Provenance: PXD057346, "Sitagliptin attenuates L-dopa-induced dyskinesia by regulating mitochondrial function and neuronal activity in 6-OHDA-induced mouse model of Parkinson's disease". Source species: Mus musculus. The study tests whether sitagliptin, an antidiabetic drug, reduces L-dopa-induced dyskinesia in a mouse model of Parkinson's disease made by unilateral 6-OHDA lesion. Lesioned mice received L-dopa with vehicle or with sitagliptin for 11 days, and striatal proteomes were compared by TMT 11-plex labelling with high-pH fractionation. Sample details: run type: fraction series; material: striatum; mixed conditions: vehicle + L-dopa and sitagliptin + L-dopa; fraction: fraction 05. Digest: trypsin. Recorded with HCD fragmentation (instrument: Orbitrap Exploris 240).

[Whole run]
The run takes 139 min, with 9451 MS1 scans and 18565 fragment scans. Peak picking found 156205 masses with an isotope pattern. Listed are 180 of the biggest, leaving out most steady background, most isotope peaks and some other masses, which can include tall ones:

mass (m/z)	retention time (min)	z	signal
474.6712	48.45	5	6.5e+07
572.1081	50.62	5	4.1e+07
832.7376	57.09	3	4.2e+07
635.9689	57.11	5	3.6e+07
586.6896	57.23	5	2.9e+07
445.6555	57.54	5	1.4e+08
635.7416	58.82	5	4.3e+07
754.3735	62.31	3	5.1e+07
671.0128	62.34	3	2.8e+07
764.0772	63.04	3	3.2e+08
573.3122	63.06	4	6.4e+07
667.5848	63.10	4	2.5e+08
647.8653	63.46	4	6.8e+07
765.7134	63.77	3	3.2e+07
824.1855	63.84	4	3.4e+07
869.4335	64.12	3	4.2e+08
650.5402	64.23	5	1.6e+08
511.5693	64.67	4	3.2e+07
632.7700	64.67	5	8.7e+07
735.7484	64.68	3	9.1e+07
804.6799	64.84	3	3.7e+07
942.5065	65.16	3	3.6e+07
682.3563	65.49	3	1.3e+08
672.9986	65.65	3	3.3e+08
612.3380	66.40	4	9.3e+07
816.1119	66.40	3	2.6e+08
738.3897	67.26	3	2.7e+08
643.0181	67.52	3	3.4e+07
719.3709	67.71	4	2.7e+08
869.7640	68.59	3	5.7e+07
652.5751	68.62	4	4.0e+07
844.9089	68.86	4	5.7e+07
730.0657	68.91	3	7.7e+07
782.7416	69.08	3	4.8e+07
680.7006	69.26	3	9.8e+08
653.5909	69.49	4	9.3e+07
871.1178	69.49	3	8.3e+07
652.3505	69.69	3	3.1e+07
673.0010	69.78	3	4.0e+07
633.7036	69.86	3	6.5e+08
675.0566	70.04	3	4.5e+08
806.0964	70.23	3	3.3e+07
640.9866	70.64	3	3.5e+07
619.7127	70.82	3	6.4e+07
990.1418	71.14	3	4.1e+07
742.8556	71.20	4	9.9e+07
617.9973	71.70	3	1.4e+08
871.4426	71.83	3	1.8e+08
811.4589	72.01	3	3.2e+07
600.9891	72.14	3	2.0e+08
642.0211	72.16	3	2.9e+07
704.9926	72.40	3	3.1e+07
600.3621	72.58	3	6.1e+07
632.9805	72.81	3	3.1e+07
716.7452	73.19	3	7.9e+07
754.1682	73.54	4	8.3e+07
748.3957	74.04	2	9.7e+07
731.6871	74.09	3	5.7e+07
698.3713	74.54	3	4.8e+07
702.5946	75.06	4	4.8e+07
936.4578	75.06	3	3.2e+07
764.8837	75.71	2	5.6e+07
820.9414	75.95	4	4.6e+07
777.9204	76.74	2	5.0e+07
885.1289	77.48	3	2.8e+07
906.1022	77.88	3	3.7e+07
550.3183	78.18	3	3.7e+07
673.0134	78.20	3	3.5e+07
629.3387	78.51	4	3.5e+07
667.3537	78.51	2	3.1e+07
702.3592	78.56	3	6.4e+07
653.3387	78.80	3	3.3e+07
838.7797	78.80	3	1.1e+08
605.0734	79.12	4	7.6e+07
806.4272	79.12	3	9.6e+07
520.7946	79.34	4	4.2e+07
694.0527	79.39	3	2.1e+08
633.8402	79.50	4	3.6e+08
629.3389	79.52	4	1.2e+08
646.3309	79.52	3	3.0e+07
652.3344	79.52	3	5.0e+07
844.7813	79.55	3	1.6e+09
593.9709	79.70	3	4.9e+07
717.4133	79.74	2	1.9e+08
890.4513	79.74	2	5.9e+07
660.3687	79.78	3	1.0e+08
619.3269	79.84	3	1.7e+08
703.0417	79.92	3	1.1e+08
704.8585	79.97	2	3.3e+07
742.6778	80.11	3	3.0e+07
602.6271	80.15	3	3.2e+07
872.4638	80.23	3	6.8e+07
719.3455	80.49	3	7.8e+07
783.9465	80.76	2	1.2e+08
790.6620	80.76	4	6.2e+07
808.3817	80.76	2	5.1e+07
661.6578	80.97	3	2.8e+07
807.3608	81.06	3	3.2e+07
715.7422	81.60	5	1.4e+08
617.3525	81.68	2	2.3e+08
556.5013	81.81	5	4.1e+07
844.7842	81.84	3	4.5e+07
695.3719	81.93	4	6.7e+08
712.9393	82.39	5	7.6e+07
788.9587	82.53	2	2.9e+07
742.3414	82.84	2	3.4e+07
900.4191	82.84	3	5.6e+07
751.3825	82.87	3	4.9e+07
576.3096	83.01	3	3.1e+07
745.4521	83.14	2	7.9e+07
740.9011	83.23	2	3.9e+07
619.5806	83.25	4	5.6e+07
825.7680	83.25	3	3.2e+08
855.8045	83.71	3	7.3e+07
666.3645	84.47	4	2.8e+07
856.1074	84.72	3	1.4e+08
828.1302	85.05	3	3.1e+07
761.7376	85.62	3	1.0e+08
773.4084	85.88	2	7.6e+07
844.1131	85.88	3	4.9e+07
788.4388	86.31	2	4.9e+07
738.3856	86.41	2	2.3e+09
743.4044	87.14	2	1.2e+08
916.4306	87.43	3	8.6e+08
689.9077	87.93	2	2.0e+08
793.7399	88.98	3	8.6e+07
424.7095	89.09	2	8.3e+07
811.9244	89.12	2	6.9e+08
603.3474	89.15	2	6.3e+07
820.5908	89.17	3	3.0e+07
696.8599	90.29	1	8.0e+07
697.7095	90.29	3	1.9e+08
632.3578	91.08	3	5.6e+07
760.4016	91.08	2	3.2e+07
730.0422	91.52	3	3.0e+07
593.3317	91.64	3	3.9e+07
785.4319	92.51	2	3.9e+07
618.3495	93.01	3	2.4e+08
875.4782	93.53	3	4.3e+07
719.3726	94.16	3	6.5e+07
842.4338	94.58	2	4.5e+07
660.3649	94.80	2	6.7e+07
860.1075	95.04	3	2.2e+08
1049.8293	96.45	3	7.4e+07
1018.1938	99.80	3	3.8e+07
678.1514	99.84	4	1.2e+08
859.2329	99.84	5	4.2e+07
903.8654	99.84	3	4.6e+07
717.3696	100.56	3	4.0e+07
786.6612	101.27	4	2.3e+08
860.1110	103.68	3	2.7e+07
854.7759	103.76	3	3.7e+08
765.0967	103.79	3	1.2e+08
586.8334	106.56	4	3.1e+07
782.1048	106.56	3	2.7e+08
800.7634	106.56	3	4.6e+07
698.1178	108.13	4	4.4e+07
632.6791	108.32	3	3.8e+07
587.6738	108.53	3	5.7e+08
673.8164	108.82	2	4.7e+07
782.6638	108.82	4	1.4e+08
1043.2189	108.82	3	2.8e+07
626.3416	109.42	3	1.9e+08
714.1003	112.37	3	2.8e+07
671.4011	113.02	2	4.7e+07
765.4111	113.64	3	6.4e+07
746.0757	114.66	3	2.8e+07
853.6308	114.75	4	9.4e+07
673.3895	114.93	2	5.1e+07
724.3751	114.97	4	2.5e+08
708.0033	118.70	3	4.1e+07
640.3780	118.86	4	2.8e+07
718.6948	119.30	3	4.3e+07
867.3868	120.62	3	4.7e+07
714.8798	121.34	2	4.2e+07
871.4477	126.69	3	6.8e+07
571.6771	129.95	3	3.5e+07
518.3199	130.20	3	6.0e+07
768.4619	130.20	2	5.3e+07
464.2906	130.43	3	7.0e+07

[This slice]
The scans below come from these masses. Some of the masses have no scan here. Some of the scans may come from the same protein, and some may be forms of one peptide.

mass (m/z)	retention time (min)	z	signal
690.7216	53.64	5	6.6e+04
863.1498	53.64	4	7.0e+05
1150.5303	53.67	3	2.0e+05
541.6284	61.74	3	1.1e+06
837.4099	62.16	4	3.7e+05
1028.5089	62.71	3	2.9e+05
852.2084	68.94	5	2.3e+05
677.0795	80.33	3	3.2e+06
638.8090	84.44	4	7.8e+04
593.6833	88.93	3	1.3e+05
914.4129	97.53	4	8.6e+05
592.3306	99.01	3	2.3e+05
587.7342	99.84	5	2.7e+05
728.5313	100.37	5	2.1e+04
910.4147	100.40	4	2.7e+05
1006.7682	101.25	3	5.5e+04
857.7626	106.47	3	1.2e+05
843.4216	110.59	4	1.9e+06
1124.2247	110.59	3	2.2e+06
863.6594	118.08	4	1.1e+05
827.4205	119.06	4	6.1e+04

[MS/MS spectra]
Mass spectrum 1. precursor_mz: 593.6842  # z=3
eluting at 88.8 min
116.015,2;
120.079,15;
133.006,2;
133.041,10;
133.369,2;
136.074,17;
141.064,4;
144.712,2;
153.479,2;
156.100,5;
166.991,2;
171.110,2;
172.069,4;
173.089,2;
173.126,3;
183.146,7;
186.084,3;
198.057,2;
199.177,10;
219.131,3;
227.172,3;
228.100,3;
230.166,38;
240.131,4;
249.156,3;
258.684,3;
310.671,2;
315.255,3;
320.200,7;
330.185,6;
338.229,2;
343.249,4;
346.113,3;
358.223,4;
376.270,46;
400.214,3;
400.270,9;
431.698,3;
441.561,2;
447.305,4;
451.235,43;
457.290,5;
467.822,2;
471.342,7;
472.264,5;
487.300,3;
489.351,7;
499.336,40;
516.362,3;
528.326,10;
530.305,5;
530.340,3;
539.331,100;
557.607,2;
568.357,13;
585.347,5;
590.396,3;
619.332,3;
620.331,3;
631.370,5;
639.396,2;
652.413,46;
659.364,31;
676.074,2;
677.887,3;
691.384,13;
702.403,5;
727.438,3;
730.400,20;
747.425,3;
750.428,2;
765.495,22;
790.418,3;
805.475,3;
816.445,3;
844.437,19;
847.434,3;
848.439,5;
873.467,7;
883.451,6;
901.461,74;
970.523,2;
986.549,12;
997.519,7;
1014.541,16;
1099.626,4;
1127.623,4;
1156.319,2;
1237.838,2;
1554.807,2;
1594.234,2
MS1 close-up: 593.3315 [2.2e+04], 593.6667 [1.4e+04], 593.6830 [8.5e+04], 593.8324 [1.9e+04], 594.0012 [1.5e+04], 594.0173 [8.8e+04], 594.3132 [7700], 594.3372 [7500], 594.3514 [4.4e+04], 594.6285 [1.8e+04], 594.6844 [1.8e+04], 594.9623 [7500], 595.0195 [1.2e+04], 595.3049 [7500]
Fragment ions: 376.270 = y(1) +K[TMT6plex], 539.331 = y(2) +Y, 652.413 = y(3) +I, 765.495 = y(4) +L, 343.249 = b(1) +[TMT6plex]-L, 400.270 = b(2) +G, 499.336 = b(3) +V, 659.364 = b(4) +C[Carbamidomethyl], 730.400 = b(5) +A, 844.437 = b(6) +N, 901.461 = b(7) +G, 1014.541 = b(8) +L, 1127.623 = b(9) +L, 883.451 = b(7)-H2O, 997.519 = b(8)-NH3, 315.255 = a(1), 471.342 = a(3), 631.370 = a(4), 702.403 = a(5), 816.445 = a(6), 873.467 = a(7), 986.549 = a(8), 1099.626 = a(9), 171.110 = internal GL, 172.069 = internal NG, 186.084 = internal AN, 199.177 = internal LL-CO, 227.172 = internal LL, 346.113 = internal C[Carbamidomethyl]AN, 133.041 = Imm-C(cam), 136.074 = Imm-Y, 230.166 = cleaved tag
Interpretation: [TMT6plex]-LGVC[Carbamidomethyl]ANGLLIYK[TMT6plex]
Chance of being right: 0.99

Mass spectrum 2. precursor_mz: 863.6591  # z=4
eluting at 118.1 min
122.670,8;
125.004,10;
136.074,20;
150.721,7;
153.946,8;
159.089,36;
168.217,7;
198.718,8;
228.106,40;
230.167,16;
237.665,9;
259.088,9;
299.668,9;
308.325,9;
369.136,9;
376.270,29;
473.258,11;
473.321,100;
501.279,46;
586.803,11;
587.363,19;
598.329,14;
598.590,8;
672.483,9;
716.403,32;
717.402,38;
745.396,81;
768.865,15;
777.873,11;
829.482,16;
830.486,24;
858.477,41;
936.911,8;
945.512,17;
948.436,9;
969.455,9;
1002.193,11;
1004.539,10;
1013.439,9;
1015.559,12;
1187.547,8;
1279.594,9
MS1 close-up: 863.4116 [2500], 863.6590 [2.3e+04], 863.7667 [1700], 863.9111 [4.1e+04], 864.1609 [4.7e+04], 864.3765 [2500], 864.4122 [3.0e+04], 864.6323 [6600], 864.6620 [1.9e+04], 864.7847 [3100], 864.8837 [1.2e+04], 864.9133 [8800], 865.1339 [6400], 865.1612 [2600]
Fragment ions: 376.270 = y(1) +K[TMT6plex], 473.321 = y(2) +P, 587.363 = y(3) +N, 716.403 = y(4) +E, 829.482 = y(5) +L, 1015.559 = y(6) +W, 501.279 = b(3) +[TMT6plex]-AAE, 598.329 = b(4) +P, 745.396 = b(5) +F, 858.477 = b(6) +L, 945.512 = b(7) +S, 717.402 = a(5), 830.486 = a(6), 259.088 = internal EE, 136.074 = Imm-Y, 159.089 = Imm-W, 230.167 = cleaved tag
Interpretation: [TMT6plex]-AAEPFLSGTSSNYVEEMYC[Carbamidomethyl]AWLENPK[TMT6plex]
Chance of being right: 0.90

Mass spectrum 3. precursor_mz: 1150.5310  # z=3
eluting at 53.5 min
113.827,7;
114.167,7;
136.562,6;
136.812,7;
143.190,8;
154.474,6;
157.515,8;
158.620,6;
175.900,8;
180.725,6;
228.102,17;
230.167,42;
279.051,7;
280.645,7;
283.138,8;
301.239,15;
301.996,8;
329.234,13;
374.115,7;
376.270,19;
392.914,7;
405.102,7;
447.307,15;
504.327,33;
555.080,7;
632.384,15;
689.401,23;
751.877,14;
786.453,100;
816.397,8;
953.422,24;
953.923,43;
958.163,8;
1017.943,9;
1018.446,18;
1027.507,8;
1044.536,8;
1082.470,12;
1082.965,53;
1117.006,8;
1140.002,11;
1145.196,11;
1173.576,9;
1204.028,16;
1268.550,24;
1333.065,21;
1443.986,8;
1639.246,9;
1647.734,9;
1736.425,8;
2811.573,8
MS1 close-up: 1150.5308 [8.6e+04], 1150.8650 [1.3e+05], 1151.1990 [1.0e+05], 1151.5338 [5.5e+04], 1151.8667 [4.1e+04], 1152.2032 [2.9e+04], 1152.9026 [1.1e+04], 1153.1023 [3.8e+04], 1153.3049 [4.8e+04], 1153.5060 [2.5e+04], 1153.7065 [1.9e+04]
Fragment ions: 376.270 = y(1) +K[TMT6plex], 447.307 = y(2) +A, 504.327 = y(3) +G, 632.384 = y(4) +Q, 689.401 = y(5) +G, 786.453 = y(6) +P, 1044.536 = y(8) +EE, 1173.576 = y(9) +E, 329.234 = b(1) +[TMT6plex]-V, 953.422 = b(14)²⁺, 1017.943 = b(15)²⁺ +E, 1082.470 = b(16)²⁺ +E, 1027.507 = y(8)-NH3, 301.239 = a(1), 283.138 = internal PGQ, 374.115 = internal DEE, 405.102 = internal EC[Carbamidomethyl]D, 230.167 = cleaved tag, 953.923 = b(14)²⁺ iso1, 1018.446 = b(15)²⁺ iso1
Interpretation: [TMT6plex]-VTEGTIREEQEEC[Carbamidomethyl]DEELEEEPGQGAK[TMT6plex]
Chance of being right: 0.90

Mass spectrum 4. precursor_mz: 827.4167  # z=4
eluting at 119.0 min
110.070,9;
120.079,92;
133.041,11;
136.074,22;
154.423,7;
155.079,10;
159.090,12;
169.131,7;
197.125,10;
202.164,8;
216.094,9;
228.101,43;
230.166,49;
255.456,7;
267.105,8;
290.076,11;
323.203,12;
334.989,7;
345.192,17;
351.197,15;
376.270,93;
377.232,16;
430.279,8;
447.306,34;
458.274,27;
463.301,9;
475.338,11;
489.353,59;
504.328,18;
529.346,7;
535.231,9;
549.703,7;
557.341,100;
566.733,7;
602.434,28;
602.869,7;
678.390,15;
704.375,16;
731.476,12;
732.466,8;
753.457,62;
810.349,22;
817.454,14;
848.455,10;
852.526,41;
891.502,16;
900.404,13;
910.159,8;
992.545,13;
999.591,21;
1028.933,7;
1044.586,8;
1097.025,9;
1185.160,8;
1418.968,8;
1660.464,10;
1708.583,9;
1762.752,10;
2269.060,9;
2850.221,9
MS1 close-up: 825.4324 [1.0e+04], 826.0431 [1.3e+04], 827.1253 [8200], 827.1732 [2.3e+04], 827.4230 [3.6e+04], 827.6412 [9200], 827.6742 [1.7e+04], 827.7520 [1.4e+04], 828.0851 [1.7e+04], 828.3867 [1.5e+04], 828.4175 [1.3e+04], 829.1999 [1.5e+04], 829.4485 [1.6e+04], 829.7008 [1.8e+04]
Fragment ions: nothing assigned
Interpretation: none found

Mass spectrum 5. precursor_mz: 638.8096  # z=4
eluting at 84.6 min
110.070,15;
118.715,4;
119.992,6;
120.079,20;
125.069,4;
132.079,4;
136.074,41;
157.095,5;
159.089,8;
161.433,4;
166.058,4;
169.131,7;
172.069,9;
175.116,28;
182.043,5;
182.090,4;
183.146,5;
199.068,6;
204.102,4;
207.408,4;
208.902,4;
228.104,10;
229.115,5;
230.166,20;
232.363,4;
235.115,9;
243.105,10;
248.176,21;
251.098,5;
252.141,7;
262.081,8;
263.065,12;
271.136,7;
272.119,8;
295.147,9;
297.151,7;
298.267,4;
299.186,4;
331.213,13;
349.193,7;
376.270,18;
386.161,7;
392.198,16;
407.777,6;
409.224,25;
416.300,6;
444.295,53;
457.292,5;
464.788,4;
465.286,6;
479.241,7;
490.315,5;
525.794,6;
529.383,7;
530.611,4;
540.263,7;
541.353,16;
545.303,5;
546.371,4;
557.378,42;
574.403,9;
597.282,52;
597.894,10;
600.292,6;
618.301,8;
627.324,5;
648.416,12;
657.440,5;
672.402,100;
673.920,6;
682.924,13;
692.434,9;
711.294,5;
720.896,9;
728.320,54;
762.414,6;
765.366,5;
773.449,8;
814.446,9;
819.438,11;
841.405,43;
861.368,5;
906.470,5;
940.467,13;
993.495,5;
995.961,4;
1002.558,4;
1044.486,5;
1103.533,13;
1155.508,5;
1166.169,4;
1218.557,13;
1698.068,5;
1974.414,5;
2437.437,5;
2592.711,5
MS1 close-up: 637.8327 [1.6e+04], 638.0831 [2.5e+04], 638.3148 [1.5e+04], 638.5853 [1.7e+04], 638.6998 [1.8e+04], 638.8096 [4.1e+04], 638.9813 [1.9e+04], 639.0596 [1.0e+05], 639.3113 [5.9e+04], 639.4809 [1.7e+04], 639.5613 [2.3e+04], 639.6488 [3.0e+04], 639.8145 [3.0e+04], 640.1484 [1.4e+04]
Fragment ions: 175.116 = y(1) +R, 409.224 = y(3) +PH, 540.263 = y(4) +M, 597.282 = y(5) +G, 728.320 = y(6) +M, 841.405 = y(7) +I, 940.467 = y(8) +V, 1103.533 = y(9) +Y, 1218.557 = y(10) +D, 331.213 = b(1) +[TMT6plex]-T, 444.295 = b(2) +I, 557.378 = b(3) +I, 672.402 = b(4) +D, 819.438 = b(5) +M[Oxidation], 906.470 = b(6) +S, 993.495 = b(7) +S, 295.147 = y(2)-NH3, 392.198 = y(3)-NH3, 711.294 = y(6)-NH3, 416.300 = a(2), 529.383 = a(3), 157.095 = internal GV, 172.069 = internal NG, 229.115 = internal ID, 235.115 = internal PH, 243.105 = internal ANG, 263.065 = internal DM[Oxidation], 271.136 = internal NGV, 272.119 = internal GVD, 386.161 = internal NGVD, 110.070 = Imm-H, 136.074 = Imm-Y, 230.166 = cleaved tag
Interpretation: [TMT6plex]-TIIDM[Oxidation]SSANGVDYVIMGMPHR
Chance of being right: 0.99

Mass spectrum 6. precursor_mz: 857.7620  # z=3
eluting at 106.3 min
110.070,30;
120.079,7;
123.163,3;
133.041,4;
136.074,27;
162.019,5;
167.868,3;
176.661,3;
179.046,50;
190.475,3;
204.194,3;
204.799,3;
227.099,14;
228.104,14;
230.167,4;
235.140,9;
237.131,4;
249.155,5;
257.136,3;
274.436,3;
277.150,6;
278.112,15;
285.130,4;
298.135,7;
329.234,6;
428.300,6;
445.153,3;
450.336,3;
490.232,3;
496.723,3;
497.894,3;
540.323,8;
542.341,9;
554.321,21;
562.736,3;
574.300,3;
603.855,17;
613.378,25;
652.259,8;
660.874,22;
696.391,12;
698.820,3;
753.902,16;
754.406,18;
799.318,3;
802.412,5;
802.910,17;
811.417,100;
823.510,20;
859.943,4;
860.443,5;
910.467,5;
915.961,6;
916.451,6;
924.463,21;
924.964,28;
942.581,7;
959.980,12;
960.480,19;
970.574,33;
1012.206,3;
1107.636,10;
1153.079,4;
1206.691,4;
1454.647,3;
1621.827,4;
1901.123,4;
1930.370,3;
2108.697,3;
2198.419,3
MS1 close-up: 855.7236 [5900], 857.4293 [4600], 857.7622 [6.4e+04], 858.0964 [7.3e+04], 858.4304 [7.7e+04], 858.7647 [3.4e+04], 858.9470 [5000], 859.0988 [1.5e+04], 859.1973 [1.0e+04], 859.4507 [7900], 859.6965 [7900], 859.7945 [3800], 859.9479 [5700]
Fragment ions: 179.046 = y(1) +C[Carbamidomethyl], 278.112 = y(2) +V, 329.234 = b(1) +[TMT6plex]-V, 428.300 = b(2) +V, 542.341 = b(3) +N, 613.378 = b(4) +A, 823.510 = b(6) +PI, 970.574 = b(7) +F, 1107.636 = b(8) +H, 554.321 = b(8)²⁺, 1206.691 = b(9) +V, 603.855 = b(9)²⁺, 660.874 = b(10)²⁺ +N, 696.391 = b(11)²⁺ +A, 753.902 = b(12)²⁺ +D, 1621.827 = b(13) +D, 811.417 = b(13)²⁺, 859.943 = b(14)²⁺ +P, 924.463 = b(15)²⁺ +E, 959.980 = b(16)²⁺ +A, 802.412 = b(13)-H2O²⁺, 802.910 = b(13)-NH3²⁺, 942.581 = a(7), 227.099 = internal PE, 237.131 = internal HV, 249.155 = internal IY-CO, 257.136 = internal FH-CO, 277.150 = internal IY, 285.130 = internal FH, 298.135 = internal PEA, 110.070 = Imm-H, 120.079 = Imm-F, 133.041 = Imm-C(cam), 136.074 = Imm-Y, 230.167 = cleaved tag, 754.406 = b(12)²⁺ iso1, 860.443 = b(14)²⁺ iso1, 924.964 = b(15)²⁺ iso1, 960.480 = b(16)²⁺ iso1
Interpretation: [TMT6plex]-VVNAPIFHVNADDPEAVIYVC[Carbamidomethyl]
Chance of being right: 0.99

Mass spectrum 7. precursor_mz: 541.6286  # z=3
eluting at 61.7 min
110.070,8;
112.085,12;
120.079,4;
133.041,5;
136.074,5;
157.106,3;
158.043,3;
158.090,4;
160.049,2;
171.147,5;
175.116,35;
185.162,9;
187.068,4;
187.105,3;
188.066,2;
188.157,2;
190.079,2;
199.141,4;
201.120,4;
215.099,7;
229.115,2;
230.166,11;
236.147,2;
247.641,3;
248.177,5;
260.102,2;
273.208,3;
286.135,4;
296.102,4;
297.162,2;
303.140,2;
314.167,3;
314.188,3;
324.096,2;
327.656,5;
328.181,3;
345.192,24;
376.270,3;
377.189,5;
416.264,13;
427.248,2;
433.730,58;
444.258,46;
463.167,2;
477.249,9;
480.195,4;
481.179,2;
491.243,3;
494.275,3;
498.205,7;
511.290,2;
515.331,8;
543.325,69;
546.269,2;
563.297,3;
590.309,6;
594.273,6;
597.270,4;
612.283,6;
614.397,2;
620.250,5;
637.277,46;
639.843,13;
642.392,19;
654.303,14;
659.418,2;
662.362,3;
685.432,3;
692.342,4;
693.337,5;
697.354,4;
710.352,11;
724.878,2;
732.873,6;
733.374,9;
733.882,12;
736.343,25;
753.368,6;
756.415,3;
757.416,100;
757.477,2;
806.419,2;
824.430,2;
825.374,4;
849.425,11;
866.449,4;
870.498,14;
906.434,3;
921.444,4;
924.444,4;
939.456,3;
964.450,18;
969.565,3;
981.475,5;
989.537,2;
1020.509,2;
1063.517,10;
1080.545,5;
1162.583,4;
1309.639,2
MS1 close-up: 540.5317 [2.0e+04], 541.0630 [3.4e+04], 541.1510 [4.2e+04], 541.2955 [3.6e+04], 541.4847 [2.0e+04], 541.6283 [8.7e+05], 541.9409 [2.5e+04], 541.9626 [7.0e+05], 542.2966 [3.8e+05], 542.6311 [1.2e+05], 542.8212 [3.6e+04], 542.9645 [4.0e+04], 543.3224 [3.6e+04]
Fragment ions: 175.116 = y(1) +R, 494.275 = y(3) +YR, 247.641 = y(3)²⁺, 654.303 = y(4) +C[Carbamidomethyl], 327.656 = y(4)²⁺, 753.368 = y(5) +V, 377.189 = y(5)²⁺, 866.449 = y(6) +L, 433.730 = y(6)²⁺, 981.475 = y(7) +D, 491.243 = y(7)²⁺, 1080.545 = y(8) +V, 590.309 = y(9)²⁺ +V, 639.843 = y(10)²⁺ +V, 345.192 = b(1) +[TMT6plex]-D, 444.258 = b(2) +V, 543.325 = b(3) +V, 642.392 = b(4) +V, 757.416 = b(5) +D, 870.498 = b(6) +L, 969.565 = b(7) +V, 724.878 = b(10)²⁺ +C[Carbamidomethyl]YR, 157.106 = y(1)-H2O, 158.090 = y(1)-NH3, 314.188 = y(2)-NH3, 477.249 = y(3)-NH3, 637.277 = y(4)-NH3, 736.343 = y(5)-NH3, 849.425 = y(6)-NH3, 964.450 = y(7)-NH3, 1063.517 = y(8)-NH3, 1162.583 = y(9)-NH3, 416.264 = a(2), 515.331 = a(3), 614.397 = a(4), 171.147 = internal VV-CO, 187.105 = internal VD-CO, 199.141 = internal VV, 201.120 = internal DL-CO, 215.099 = internal VD, 229.115 = internal DL, 260.102 = internal VC[Carbamidomethyl], 296.102 = internal C[Carbamidomethyl]Y-CO, 314.167 = internal VVD, 324.096 = internal C[Carbamidomethyl]Y, 328.181 = internal VDL, 427.248 = internal VVDL, 480.195 = internal C[Carbamidomethyl]YR, 112.085 = Imm-R-NH3, 133.041 = Imm-C(cam), 136.074 = Imm-Y, 230.166 = cleaved tag
Interpretation: [TMT6plex]-DVVVDLVC[Carbamidomethyl]YRR
Chance of being right: 0.99

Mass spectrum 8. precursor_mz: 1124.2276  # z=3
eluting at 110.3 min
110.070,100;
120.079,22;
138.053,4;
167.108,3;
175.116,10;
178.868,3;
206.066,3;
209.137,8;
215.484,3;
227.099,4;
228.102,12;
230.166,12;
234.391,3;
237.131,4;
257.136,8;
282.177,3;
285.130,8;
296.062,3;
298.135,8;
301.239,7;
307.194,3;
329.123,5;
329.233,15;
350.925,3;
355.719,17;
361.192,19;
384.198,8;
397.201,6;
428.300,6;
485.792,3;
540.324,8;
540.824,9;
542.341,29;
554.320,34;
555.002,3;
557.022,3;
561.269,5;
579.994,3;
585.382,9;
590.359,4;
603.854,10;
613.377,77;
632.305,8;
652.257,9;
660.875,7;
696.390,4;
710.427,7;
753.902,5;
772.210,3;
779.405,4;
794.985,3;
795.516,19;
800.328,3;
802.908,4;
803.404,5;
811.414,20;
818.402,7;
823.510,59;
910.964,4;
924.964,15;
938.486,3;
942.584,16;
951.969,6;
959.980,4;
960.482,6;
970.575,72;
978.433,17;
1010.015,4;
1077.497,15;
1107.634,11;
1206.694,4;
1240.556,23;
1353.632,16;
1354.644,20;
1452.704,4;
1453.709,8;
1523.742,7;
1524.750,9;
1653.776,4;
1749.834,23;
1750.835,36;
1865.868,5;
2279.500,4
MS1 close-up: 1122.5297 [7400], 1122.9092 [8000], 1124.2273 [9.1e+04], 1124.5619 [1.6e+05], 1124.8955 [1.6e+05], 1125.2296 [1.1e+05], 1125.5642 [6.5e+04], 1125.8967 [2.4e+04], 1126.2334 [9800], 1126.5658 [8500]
Compared with scan 6, this peptide measures about 799.40 Da heavier. Shared peaks include scan 6's b(8)²⁺, b(9), b(9)²⁺, b(10)²⁺, b(11)²⁺, b(12)²⁺, b(13)²⁺ and b(16)²⁺. Shifted by that mass: that scan's y(1) to 978.433 (y(8) here), y(2) to 1077.497 (y(9) here).
Fragment ions: 175.116 = y(1) +R, 361.192 = y(2) +W, 561.269 = y(4) +AE, 632.305 = y(5) +A, 818.402 = y(7) +SV, 978.433 = y(8) +C[Carbamidomethyl], 1077.497 = y(9) +V, 1240.556 = y(10) +Y, 1353.632 = y(11) +I, 1452.704 = y(12) +V, 1523.742 = y(13) +A, 1749.834 = y(15) +PE, 329.233 = b(1) +[TMT6plex]-V, 428.300 = b(2) +V, 542.341 = b(3) +N, 613.377 = b(4) +A, 710.427 = b(5) +P, 823.510 = b(6) +I, 970.575 = b(7) +F, 1107.634 = b(8) +H, 554.320 = b(8)²⁺, 1206.694 = b(9) +V, 603.854 = b(9)²⁺, 660.875 = b(10)²⁺ +N, 696.390 = b(11)²⁺ +A, 753.902 = b(12)²⁺ +D, 811.414 = b(13)²⁺ +D, 959.980 = b(16)²⁺ +PEA, 802.908 = b(13)-NH3²⁺, 301.239 = a(1), 585.382 = a(4), 795.516 = a(6), 942.584 = a(7), 209.137 = internal HV-CO, 227.099 = internal PE, 237.131 = internal HV, 257.136 = internal FH-CO, 282.177 = internal API, 285.130 = internal FH, 298.135 = internal PEA, 384.198 = internal FHV, 397.201 = internal PEAV, 110.070 = Imm-H, 120.079 = Imm-F, 230.166 = cleaved tag, 803.404 = b(13)-NH3²⁺ iso1, 960.482 = b(16)²⁺ iso1, 1354.644 = y(11) iso1, 1524.750 = y(13) iso1, 1750.835 = y(15) iso1
Interpretation: [TMT6plex]-VVNAPIFHVNADDPEAVIYVC[Carbamidomethyl]SVAAEWR
Chance of being right: 0.99

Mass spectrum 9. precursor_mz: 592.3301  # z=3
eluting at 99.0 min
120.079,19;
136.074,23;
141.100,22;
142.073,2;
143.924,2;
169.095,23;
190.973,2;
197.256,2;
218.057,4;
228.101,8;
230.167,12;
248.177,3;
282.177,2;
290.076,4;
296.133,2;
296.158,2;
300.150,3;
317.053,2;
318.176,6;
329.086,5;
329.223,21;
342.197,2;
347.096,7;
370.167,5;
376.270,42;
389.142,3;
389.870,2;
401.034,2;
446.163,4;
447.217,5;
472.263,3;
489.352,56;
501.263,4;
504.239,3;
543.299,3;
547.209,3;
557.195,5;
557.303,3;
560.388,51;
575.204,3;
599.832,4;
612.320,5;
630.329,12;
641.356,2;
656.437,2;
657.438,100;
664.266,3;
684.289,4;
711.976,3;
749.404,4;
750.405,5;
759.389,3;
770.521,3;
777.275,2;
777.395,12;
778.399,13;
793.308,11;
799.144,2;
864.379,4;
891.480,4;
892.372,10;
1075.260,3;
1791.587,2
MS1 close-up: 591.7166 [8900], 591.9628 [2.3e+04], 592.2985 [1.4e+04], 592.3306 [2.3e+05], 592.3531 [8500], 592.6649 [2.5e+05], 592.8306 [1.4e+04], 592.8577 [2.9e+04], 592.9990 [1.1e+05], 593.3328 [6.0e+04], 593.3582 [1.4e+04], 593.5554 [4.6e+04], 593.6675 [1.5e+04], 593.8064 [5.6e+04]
Fragment ions: 376.270 = y(1) +K[TMT6plex], 489.352 = y(2) +L, 560.388 = y(3) +A, 657.438 = y(4) +P, 329.223 = y(4)²⁺, 770.521 = y(5) +I, 318.176 = b(3) +FGL, 447.217 = b(4) +E, 504.239 = b(5) +G, 664.266 = b(6) +C[Carbamidomethyl], 793.308 = b(7) +E, 892.372 = b(8) +V, 864.379 = a(8), 141.100 = internal PA-CO, 169.095 = internal PA, 218.057 = internal GC[Carbamidomethyl], 282.177 = internal IPA, 290.076 = internal C[Carbamidomethyl]E, 300.150 = internal GLE, 329.086 = internal EGC[Carbamidomethyl]-H2O, 342.197 = internal EVL, 347.096 = internal EGC[Carbamidomethyl], 389.142 = internal C[Carbamidomethyl]EV, 446.163 = internal GC[Carbamidomethyl]EV, 120.079 = Imm-F, 230.167 = cleaved tag
Interpretation: FGLEGC[Carbamidomethyl]EVLIPALK[TMT6plex]
Chance of being right: 0.99

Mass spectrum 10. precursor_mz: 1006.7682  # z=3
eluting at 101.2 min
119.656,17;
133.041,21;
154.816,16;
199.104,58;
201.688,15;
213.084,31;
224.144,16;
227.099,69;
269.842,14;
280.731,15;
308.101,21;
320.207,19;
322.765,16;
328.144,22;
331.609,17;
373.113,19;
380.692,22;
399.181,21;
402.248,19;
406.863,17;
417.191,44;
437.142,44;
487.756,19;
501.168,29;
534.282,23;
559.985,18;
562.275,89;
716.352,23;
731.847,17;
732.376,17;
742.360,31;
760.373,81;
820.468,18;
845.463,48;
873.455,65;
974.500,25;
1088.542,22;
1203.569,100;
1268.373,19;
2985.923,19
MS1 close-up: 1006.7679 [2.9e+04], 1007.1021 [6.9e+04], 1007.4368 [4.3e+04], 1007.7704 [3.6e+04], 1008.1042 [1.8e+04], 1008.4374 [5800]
Fragment ions: 417.191 = y(4), 402.248 = b(2) +[TMT6plex]-TA, 562.275 = b(3) +C[Carbamidomethyl], 760.373 = b(5) +PT, 873.455 = b(6) +I, 974.500 = b(7) +T, 1088.542 = b(8) +N, 1203.569 = b(9) +D, 399.181 = y(4)-H2O, 742.360 = b(5)-H2O, 534.282 = a(3), 732.376 = a(5), 845.463 = a(6), 199.104 = internal PT, 213.084 = internal DP, 227.099 = internal PE, 308.101 = internal C[Carbamidomethyl]F, 328.144 = internal PET, 373.113 = internal PDC[Carbamidomethyl], 437.142 = internal C[Carbamidomethyl]FE, 501.168 = internal PDC[Carbamidomethyl]Q, 133.041 = Imm-C(cam)
Interpretation: [TMT6plex]-TAC[Carbamidomethyl]PTITNDPDC[Carbamidomethyl]QSLC[Carbamidomethyl]FEVYPETA
Chance of being right: 0.90

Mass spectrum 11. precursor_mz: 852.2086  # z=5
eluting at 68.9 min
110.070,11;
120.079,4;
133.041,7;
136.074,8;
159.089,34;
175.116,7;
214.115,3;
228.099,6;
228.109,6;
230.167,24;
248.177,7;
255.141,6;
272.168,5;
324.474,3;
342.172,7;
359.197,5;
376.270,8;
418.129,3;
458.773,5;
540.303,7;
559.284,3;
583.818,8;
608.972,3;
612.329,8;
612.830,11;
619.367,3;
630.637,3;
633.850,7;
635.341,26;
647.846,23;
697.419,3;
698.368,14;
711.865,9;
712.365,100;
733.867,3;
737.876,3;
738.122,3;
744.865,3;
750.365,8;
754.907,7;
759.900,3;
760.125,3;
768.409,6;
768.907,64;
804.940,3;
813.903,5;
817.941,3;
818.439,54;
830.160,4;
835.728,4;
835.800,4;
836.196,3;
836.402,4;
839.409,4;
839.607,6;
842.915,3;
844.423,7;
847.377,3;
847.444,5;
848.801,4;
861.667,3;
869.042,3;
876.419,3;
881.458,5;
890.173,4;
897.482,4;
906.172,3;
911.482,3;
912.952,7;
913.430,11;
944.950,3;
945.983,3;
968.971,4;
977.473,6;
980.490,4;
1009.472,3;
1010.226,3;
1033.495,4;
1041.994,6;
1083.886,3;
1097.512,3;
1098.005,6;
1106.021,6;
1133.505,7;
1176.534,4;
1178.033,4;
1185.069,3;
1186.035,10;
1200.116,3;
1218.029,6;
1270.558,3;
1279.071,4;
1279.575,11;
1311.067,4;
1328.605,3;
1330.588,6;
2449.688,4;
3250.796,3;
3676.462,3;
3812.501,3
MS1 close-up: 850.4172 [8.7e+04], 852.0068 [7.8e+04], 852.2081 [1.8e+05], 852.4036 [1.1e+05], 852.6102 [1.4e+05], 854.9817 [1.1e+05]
Fragment ions: 175.116 = y(1) +R, 272.168 = y(2) +P, 359.197 = y(3) +S, 635.341 = y(5) +YI, 750.365 = y(6) +D, 913.430 = y(7) +Y, 1133.505 = y(9) +GY, 876.419 = y(12)²⁺ +K[TMT6plex]NM[Oxidation], 944.950 = y(13)²⁺ +H, 1009.472 = y(14)²⁺ +E, 1218.029 = y(17)²⁺ +C[Carbamidomethyl]QE, 1311.067 = y(18)²⁺ +W, 559.284 = b(3) +[TMT6plex]-EAE, 458.773 = b(4)²⁺ +K[TMT6plex], 540.303 = b(5)²⁺ +Y, 583.818 = b(6)²⁺ +S, 612.329 = b(7)²⁺ +G, 647.846 = b(8)²⁺ +A, 712.365 = b(9)²⁺ +E, 768.907 = b(10)²⁺ +L, 818.439 = b(11)²⁺ +V, 911.482 = b(12)²⁺ +W, 835.728 = b(17)³⁺, 255.141 = y(2)-NH3, 342.172 = y(3)-NH3, 1330.588 = y(11)-CH4SO, 844.423 = y(12)-CH4SO²⁺, 912.952 = y(13)-CH4SO²⁺, 977.473 = y(14)-CH4SO²⁺, 1186.035 = y(17)-CH4SO²⁺, 1279.071 = y(18)-CH4SO²⁺, 759.900 = b(10)-H2O²⁺, 110.070 = Imm-H, 133.041 = Imm-C(cam), 136.074 = Imm-Y, 159.089 = Imm-W, 230.167 = cleaved tag, 612.830 = b(7)²⁺ iso1, 1279.575 = y(18)-CH4SO²⁺ iso1
Interpretation: [TMT6plex]-EAEK[TMT6plex]YSGAELVWC[Carbamidomethyl]QEEHK[TMT6plex]NM[Oxidation]GYYDYISPR via the M+1 peak
Chance of being right: 0.99

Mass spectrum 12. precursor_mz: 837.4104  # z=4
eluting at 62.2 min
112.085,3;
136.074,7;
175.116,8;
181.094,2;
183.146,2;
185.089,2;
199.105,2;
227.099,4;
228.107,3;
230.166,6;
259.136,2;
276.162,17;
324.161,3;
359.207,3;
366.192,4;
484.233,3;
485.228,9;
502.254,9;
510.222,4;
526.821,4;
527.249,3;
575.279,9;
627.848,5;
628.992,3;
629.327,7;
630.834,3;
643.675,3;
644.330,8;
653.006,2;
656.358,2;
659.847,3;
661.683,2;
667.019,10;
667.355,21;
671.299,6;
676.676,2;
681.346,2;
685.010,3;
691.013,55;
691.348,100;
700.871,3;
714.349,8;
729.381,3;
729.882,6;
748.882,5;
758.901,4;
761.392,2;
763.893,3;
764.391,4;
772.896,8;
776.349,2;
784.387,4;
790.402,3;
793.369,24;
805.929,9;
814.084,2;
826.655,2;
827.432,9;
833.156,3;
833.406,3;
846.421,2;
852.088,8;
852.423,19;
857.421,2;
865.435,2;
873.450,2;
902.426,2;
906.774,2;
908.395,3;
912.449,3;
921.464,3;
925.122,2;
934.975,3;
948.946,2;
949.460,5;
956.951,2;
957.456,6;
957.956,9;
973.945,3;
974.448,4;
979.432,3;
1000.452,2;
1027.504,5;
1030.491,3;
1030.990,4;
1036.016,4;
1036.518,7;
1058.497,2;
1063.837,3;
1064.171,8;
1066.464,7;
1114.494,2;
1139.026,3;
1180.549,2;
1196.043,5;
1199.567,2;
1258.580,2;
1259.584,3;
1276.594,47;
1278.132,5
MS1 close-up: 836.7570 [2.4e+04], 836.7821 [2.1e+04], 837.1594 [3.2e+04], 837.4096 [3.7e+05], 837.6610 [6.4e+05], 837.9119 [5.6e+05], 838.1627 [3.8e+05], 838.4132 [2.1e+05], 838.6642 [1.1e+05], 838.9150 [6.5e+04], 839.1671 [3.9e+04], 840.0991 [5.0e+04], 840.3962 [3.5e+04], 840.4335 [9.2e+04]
Fragment ions: 175.116 = y(1) +R, 276.162 = y(2) +T, 502.254 = y(4) +PE, 793.369 = y(6) +YQ, 908.395 = y(7) +D, 979.432 = y(8) +A, 1066.464 = y(9) +S, 1276.594 = y(11) +PL, 973.945 = y(18)²⁺, 1030.491 = y(19)²⁺ +L, 359.207 = b(1) +[TMT6plex]-E, 575.279 = b(3) +TD, 366.192 = b(4)²⁺ +R, 644.330 = b(9)²⁺, 700.871 = b(10)²⁺ +L, 729.381 = b(11)²⁺ +G, 772.896 = b(12)²⁺ +S, 628.992 = b(15)³⁺ +PSR, 1036.016 = b(17)²⁺ +AD, 691.013 = b(17)³⁺, 852.088 = b(22)³⁺, 259.136 = y(2)-NH3, 485.228 = y(4)-NH3, 776.349 = y(6)-NH3, 1258.580 = y(11)-H2O, 714.349 = b(4)-NH3, 827.432 = b(5)-NH3, 763.893 = b(12)-H2O²⁺, 764.391 = b(12)-NH3²⁺, 1027.504 = b(17)-NH3²⁺, 833.156 = prec-NH3⁴⁺, 185.089 = internal SP, 199.105 = internal PE-CO, 227.099 = internal PE, 484.233 = internal PLSAD, 527.249 = internal PSRAD, 112.085 = Imm-R-NH3, 136.074 = Imm-Y, 230.166 = cleaved tag, 629.327 = b(15)³⁺ iso1, 691.348 = b(17)³⁺ iso1, 833.406 = prec-NH3⁴⁺ iso1, 852.423 = b(22)³⁺ iso1, 974.448 = y(18)²⁺ iso1, 1030.990 = y(19)²⁺ iso1, 1036.518 = b(17)²⁺ iso1
Interpretation: [TMT6plex]-ETDRLINSELGSPSRADPLSADYQPETR
Chance of being right: 0.99

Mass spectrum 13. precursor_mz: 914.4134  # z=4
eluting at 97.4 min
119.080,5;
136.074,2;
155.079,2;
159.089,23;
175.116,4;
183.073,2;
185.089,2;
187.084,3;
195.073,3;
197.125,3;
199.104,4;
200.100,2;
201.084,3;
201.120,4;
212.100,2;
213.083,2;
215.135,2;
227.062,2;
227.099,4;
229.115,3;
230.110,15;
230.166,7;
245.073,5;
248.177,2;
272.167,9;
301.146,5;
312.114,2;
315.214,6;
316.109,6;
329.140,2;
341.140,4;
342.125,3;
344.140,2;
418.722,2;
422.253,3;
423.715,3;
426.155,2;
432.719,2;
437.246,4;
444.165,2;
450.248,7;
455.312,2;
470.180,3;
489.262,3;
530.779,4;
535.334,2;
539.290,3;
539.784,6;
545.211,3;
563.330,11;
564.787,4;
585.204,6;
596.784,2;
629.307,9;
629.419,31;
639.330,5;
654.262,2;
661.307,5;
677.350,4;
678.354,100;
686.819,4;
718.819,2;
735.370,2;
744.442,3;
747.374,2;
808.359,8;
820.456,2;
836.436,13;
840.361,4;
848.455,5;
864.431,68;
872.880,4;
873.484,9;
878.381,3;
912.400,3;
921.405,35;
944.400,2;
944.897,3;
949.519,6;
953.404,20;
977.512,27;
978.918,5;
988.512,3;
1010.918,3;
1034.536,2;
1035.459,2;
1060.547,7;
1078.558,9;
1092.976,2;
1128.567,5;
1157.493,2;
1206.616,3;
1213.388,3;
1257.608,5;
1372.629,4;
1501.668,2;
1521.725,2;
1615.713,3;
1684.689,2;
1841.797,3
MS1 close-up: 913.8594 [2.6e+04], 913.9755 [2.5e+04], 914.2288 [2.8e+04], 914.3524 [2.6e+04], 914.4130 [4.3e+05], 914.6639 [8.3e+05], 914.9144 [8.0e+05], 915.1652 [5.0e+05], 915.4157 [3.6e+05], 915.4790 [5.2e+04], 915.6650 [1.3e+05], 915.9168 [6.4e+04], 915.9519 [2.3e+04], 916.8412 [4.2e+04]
Fragment ions: 175.116 = y(1) +R, 272.167 = y(2) +P, 629.419 = y(3) +K[TMT6plex], 315.214 = y(3)²⁺, 744.442 = y(4) +D, 873.484 = y(5) +E, 437.246 = y(5)²⁺, 988.512 = y(6) +D, 596.784 = y(8)²⁺ +GM[Oxidation], 661.307 = y(9)²⁺ +E, 718.819 = y(10)²⁺ +D, 840.361 = y(12)²⁺ +NE, 953.404 = y(14)²⁺ +PE, 1010.918 = y(15)²⁺ +D, 450.248 = b(2) +[TMT6plex]-GY, 563.330 = b(3) +L, 678.354 = b(4) +D, 864.431 = b(5) +W, 977.512 = b(6) +I, 1078.558 = b(7) +T, 1206.616 = b(8) +Q, 1521.725 = b(11) +AED, 1128.567 = y(8)-CH4SO, 564.787 = y(8)-CH4SO²⁺, 1257.608 = y(9)-CH4SO, 629.307 = y(9)-CH4SO²⁺, 1372.629 = y(10)-CH4SO, 686.819 = y(10)-CH4SO²⁺, 1501.668 = y(11)-CH4SO, 1615.713 = y(12)-CH4SO, 808.359 = y(12)-CH4SO²⁺, 1841.797 = y(14)-CH4SO, 921.405 = y(14)-CH4SO²⁺, 944.400 = y(14)-H2O²⁺, 944.897 = y(14)-NH3²⁺, 978.918 = y(15)-CH4SO²⁺, 1060.547 = b(7)-H2O, 422.253 = a(2), 535.334 = a(3), 836.436 = a(5), 949.519 = a(6), 183.073 = internal AE-H2O, 185.089 = internal DP-CO, 197.125 = internal IT-H2O, 199.104 = internal PE-CO, 200.100 = internal QA, 201.084 = internal AE, 201.120 = internal LD-CO, 212.100 = internal TQ-H2O, 213.083 = internal DP, 215.135 = internal IT, 227.062 = internal ED-H2O, 227.099 = internal PE, 229.115 = internal LD, 230.110 = internal TQ, 245.073 = internal ED, 301.146 = internal TQA, 316.109 = internal AED, 329.140 = internal QAE, 341.140 = internal PEN, 342.125 = internal DPE, 344.140 = internal DID, 444.165 = internal QAED, 455.312 = internal K[TMT6plex]P, 470.180 = internal PENE, 585.204 = internal PENED, 136.074 = Imm-Y, 159.089 = Imm-W, 230.166 = cleaved tag
Interpretation: [TMT6plex]-GYLDWITQAEDIDPENEDEGM[Oxidation]DEDK[TMT6plex]PR
Chance of being right: 0.99

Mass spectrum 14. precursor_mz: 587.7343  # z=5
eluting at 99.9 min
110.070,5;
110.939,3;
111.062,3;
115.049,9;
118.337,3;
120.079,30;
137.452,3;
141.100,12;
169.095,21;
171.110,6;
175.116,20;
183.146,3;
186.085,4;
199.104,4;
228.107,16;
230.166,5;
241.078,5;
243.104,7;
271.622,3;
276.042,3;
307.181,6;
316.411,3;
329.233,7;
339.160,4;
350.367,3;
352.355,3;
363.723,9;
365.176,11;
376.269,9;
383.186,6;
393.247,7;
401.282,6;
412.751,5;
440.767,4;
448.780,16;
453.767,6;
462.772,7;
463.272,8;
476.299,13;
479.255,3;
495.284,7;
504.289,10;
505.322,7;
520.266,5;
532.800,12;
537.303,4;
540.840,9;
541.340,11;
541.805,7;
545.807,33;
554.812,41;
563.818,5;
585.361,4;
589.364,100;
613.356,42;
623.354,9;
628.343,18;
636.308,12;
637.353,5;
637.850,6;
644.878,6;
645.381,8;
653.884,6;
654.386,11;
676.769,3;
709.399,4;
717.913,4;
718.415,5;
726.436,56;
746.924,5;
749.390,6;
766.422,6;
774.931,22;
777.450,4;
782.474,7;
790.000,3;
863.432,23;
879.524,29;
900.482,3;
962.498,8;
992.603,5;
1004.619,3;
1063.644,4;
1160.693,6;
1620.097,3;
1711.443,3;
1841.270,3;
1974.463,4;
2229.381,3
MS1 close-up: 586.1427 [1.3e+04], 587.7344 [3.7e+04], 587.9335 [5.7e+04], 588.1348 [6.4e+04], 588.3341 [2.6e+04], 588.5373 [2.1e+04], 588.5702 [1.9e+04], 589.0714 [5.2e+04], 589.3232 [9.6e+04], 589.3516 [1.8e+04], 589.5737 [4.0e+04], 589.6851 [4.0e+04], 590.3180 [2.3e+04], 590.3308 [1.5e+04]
Fragment ions: 175.116 = y(1) +R, 401.282 = y(3) +II, 448.780 = y(7)²⁺, 505.322 = y(8)²⁺ +L, 540.840 = y(9)²⁺ +A, 589.364 = y(10)²⁺ +P, 393.247 = y(10)³⁺, 653.884 = y(11)²⁺ +E, 717.913 = y(12)²⁺ +Q, 774.931 = y(14)²⁺ +GG, 329.233 = b(1) +[TMT6plex]-V, 476.299 = b(2) +F, 613.356 = b(3) +H, 307.181 = b(3)²⁺, 726.436 = b(4) +L, 363.723 = b(4)²⁺, 462.772 = b(6)²⁺ +PT, 563.818 = b(8)²⁺ +TT, 637.353 = b(9)²⁺ +F, 782.474 = y(6)-NH3, 879.524 = y(7)-NH3, 992.603 = y(8)-NH3, 1063.644 = y(9)-NH3, 1160.693 = y(10)-NH3, 644.878 = y(11)-H2O²⁺, 709.399 = y(12)-NH3²⁺, 766.422 = y(14)-NH3²⁺, 453.767 = b(6)-H2O²⁺, 504.289 = b(7)-H2O²⁺, 554.812 = b(8)-H2O²⁺, 628.343 = b(9)-H2O²⁺, 585.361 = a(3), 115.049 = internal GG, 141.100 = internal PA-CO, 169.095 = internal PA, 171.110 = internal IG, 186.085 = internal GQ, 199.104 = internal PT, 243.104 = internal GGQ, 110.070 = Imm-H, 120.079 = Imm-F, 230.166 = cleaved tag, 463.272 = b(6)²⁺ iso1, 541.340 = y(9)²⁺ iso1, 637.850 = b(9)²⁺ iso1, 645.381 = y(11)-H2O²⁺ iso1, 718.415 = y(12)²⁺ iso1
Interpretation: [TMT6plex]-VFHLPTTTFIGGQEPALPLREIIR
Chance of being right: 0.99

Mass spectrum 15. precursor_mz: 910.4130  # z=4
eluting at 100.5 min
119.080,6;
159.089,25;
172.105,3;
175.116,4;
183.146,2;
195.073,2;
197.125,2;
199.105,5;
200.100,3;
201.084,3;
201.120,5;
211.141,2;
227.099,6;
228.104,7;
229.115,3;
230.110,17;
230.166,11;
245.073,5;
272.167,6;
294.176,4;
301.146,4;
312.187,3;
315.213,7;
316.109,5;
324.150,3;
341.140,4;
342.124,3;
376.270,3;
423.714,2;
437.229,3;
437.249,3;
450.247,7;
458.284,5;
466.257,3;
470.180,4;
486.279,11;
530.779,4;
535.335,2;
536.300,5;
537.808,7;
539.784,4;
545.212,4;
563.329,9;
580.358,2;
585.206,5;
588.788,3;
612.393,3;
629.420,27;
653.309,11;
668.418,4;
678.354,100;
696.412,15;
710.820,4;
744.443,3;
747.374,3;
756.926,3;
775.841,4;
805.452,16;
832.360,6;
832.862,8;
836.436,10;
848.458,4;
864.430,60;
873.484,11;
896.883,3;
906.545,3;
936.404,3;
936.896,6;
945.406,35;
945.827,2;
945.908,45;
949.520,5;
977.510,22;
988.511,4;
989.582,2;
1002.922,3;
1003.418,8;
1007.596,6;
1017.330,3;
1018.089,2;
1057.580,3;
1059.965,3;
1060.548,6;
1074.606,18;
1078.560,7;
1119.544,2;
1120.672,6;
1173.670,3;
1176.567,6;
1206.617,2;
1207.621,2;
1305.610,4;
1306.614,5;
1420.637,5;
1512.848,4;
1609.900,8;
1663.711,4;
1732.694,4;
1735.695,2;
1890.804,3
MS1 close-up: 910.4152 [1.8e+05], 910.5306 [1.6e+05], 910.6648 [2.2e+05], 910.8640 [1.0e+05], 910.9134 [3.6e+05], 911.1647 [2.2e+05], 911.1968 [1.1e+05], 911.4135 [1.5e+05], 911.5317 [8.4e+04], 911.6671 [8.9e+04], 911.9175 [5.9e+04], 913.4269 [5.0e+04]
Relative to scan 13, this peptide measures about 16.00 Da lighter. The peaks in common include that scan's y(1), y(2), y(3), y(3)²⁺, y(4), y(5), y(5)²⁺ and y(6). Shifted by that mass, divided by the ion's charge: that scan's y(8)²⁺ to 588.788, y(9)²⁺ to 653.309, y(10)²⁺ to 710.820, y(12)²⁺ to 832.360, y(14)²⁺ to 945.406.
Fragment ions: 175.116 = y(1) +R, 272.167 = y(2) +P, 629.420 = y(3) +K[TMT6plex], 315.213 = y(3)²⁺, 744.443 = y(4) +D, 873.484 = y(5) +E, 437.249 = y(5)²⁺, 988.511 = y(6) +D, 1119.544 = y(7) +M, 1176.567 = y(8) +G, 588.788 = y(8)²⁺, 1305.610 = y(9) +E, 653.309 = y(9)²⁺, 1420.637 = y(10) +D, 710.820 = y(10)²⁺, 1663.711 = y(12) +NE, 832.360 = y(12)²⁺, 896.883 = y(13)²⁺ +E, 945.406 = y(14)²⁺ +P, 1002.922 = y(15)²⁺ +D, 450.247 = b(2) +[TMT6plex]-GY, 563.329 = b(3) +L, 678.354 = b(4) +D, 864.430 = b(5) +W, 977.510 = b(6) +I, 1078.560 = b(7) +T, 1206.617 = b(8) +Q, 612.393 = y(3)-NH3, 936.404 = y(14)-H2O²⁺, 936.896 = y(14)-NH3²⁺, 1060.548 = b(7)-H2O, 535.335 = a(3), 836.436 = a(5), 949.520 = a(6), 172.105 = internal QA-CO, 199.105 = internal PE-CO, 200.100 = internal QA, 201.084 = internal AE, 201.120 = internal LD-CO, 227.099 = internal PE, 229.115 = internal LD, 230.110 = internal TQ, 245.073 = internal ED, 301.146 = internal TQA, 316.109 = internal AED, 341.140 = internal PEN, 342.124 = internal DPE, 470.180 = internal PENE, 585.206 = internal PENED, 159.089 = Imm-W, 230.166 = cleaved tag, 832.862 = y(12)²⁺ iso1, 945.908 = y(14)²⁺ iso1, 1207.621 = b(8) iso1, 1306.614 = y(9) iso1
Interpretation: [TMT6plex]-GYLDWITQAEDIDPENEDEGMDEDK[TMT6plex]PR
Chance of being right: 0.99

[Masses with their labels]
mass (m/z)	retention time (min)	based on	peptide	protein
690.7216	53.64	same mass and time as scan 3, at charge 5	[TMT6plex]-VTEGTIREEQEEC[Carbamidomethyl]DEELEEEPGQGAK[TMT6plex]	Epb41l2
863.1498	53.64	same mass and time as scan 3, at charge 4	[TMT6plex]-VTEGTIREEQEEC[Carbamidomethyl]DEELEEEPGQGAK[TMT6plex]	Epb41l2
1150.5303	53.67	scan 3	[TMT6plex]-VTEGTIREEQEEC[Carbamidomethyl]DEELEEEPGQGAK[TMT6plex]	Epb41l2
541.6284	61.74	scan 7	[TMT6plex]-DVVVDLVC[Carbamidomethyl]YRR	Ogdh
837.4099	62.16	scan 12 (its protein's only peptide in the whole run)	[TMT6plex]-ETDRLINSELGSPSRADPLSADYQPETR	Hgsnat (rests on one peptide)
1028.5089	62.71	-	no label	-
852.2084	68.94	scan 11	[TMT6plex]-EAEK[TMT6plex]YSGAELVWC[Carbamidomethyl]QEEHK[TMT6plex]NM[Oxidation]GYYDYISPR via the M+1 peak	Ogdhl
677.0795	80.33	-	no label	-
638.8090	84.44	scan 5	[TMT6plex]-TIIDM[Oxidation]SSANGVDYVIMGMPHR	Ogdh
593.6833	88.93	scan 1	[TMT6plex]-LGVC[Carbamidomethyl]ANGLLIYK[TMT6plex]	Epb41l2
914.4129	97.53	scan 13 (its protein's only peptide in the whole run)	[TMT6plex]-GYLDWITQAEDIDPENEDEGM[Oxidation]DEDK[TMT6plex]PR	Cacna1c (rests on one peptide)
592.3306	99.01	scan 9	FGLEGC[Carbamidomethyl]EVLIPALK[TMT6plex]	Ogdh
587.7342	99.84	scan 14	[TMT6plex]-VFHLPTTTFIGGQEPALPLREIIR	Ogdh
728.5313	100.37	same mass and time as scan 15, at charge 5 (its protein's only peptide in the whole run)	[TMT6plex]-GYLDWITQAEDIDPENEDEGMDEDK[TMT6plex]PR	Cacna1c (rests on one peptide)
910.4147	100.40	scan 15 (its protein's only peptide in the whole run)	[TMT6plex]-GYLDWITQAEDIDPENEDEGMDEDK[TMT6plex]PR	Cacna1c (rests on one peptide)
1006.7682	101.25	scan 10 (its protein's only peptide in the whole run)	[TMT6plex]-TAC[Carbamidomethyl]PTITNDPDC[Carbamidomethyl]QSLC[Carbamidomethyl]FEVYPETA	Slc24a2 (or a close relative) (rests on one peptide)
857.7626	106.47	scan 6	[TMT6plex]-VVNAPIFHVNADDPEAVIYVC[Carbamidomethyl]	Ogdhl
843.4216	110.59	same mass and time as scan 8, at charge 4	[TMT6plex]-VVNAPIFHVNADDPEAVIYVC[Carbamidomethyl]SVAAEWR	Ogdhl
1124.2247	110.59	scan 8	[TMT6plex]-VVNAPIFHVNADDPEAVIYVC[Carbamidomethyl]SVAAEWR	Ogdhl
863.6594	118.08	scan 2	[TMT6plex]-AAEPFLSGTSSNYVEEMYC[Carbamidomethyl]AWLENPK[TMT6plex]	Ogdh
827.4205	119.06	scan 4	no label	-

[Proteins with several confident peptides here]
- Scans 1 and 3: 2 peptides of Band 4.1-like protein 2 (Epb41l2, O70318). These scans cover residues 414-425 and 744-769 of its 988 residues.
- Scans 2, 5, 7, 9 and 14: 5 peptides of 2-oxoglutarate dehydrogenase complex component E1 (Ogdh, Q60597). These scans cover residues 45-70, 185-208, 278-312 and 500-510 of its 1023 residues.
- Scans 6, 8 and 11: 3 peptides of 2-oxoglutarate dehydrogenase-like, mitochondrial (Ogdhl, E9Q7L0). These scans cover residues 473-500 and 949-977 of its 1029 residues.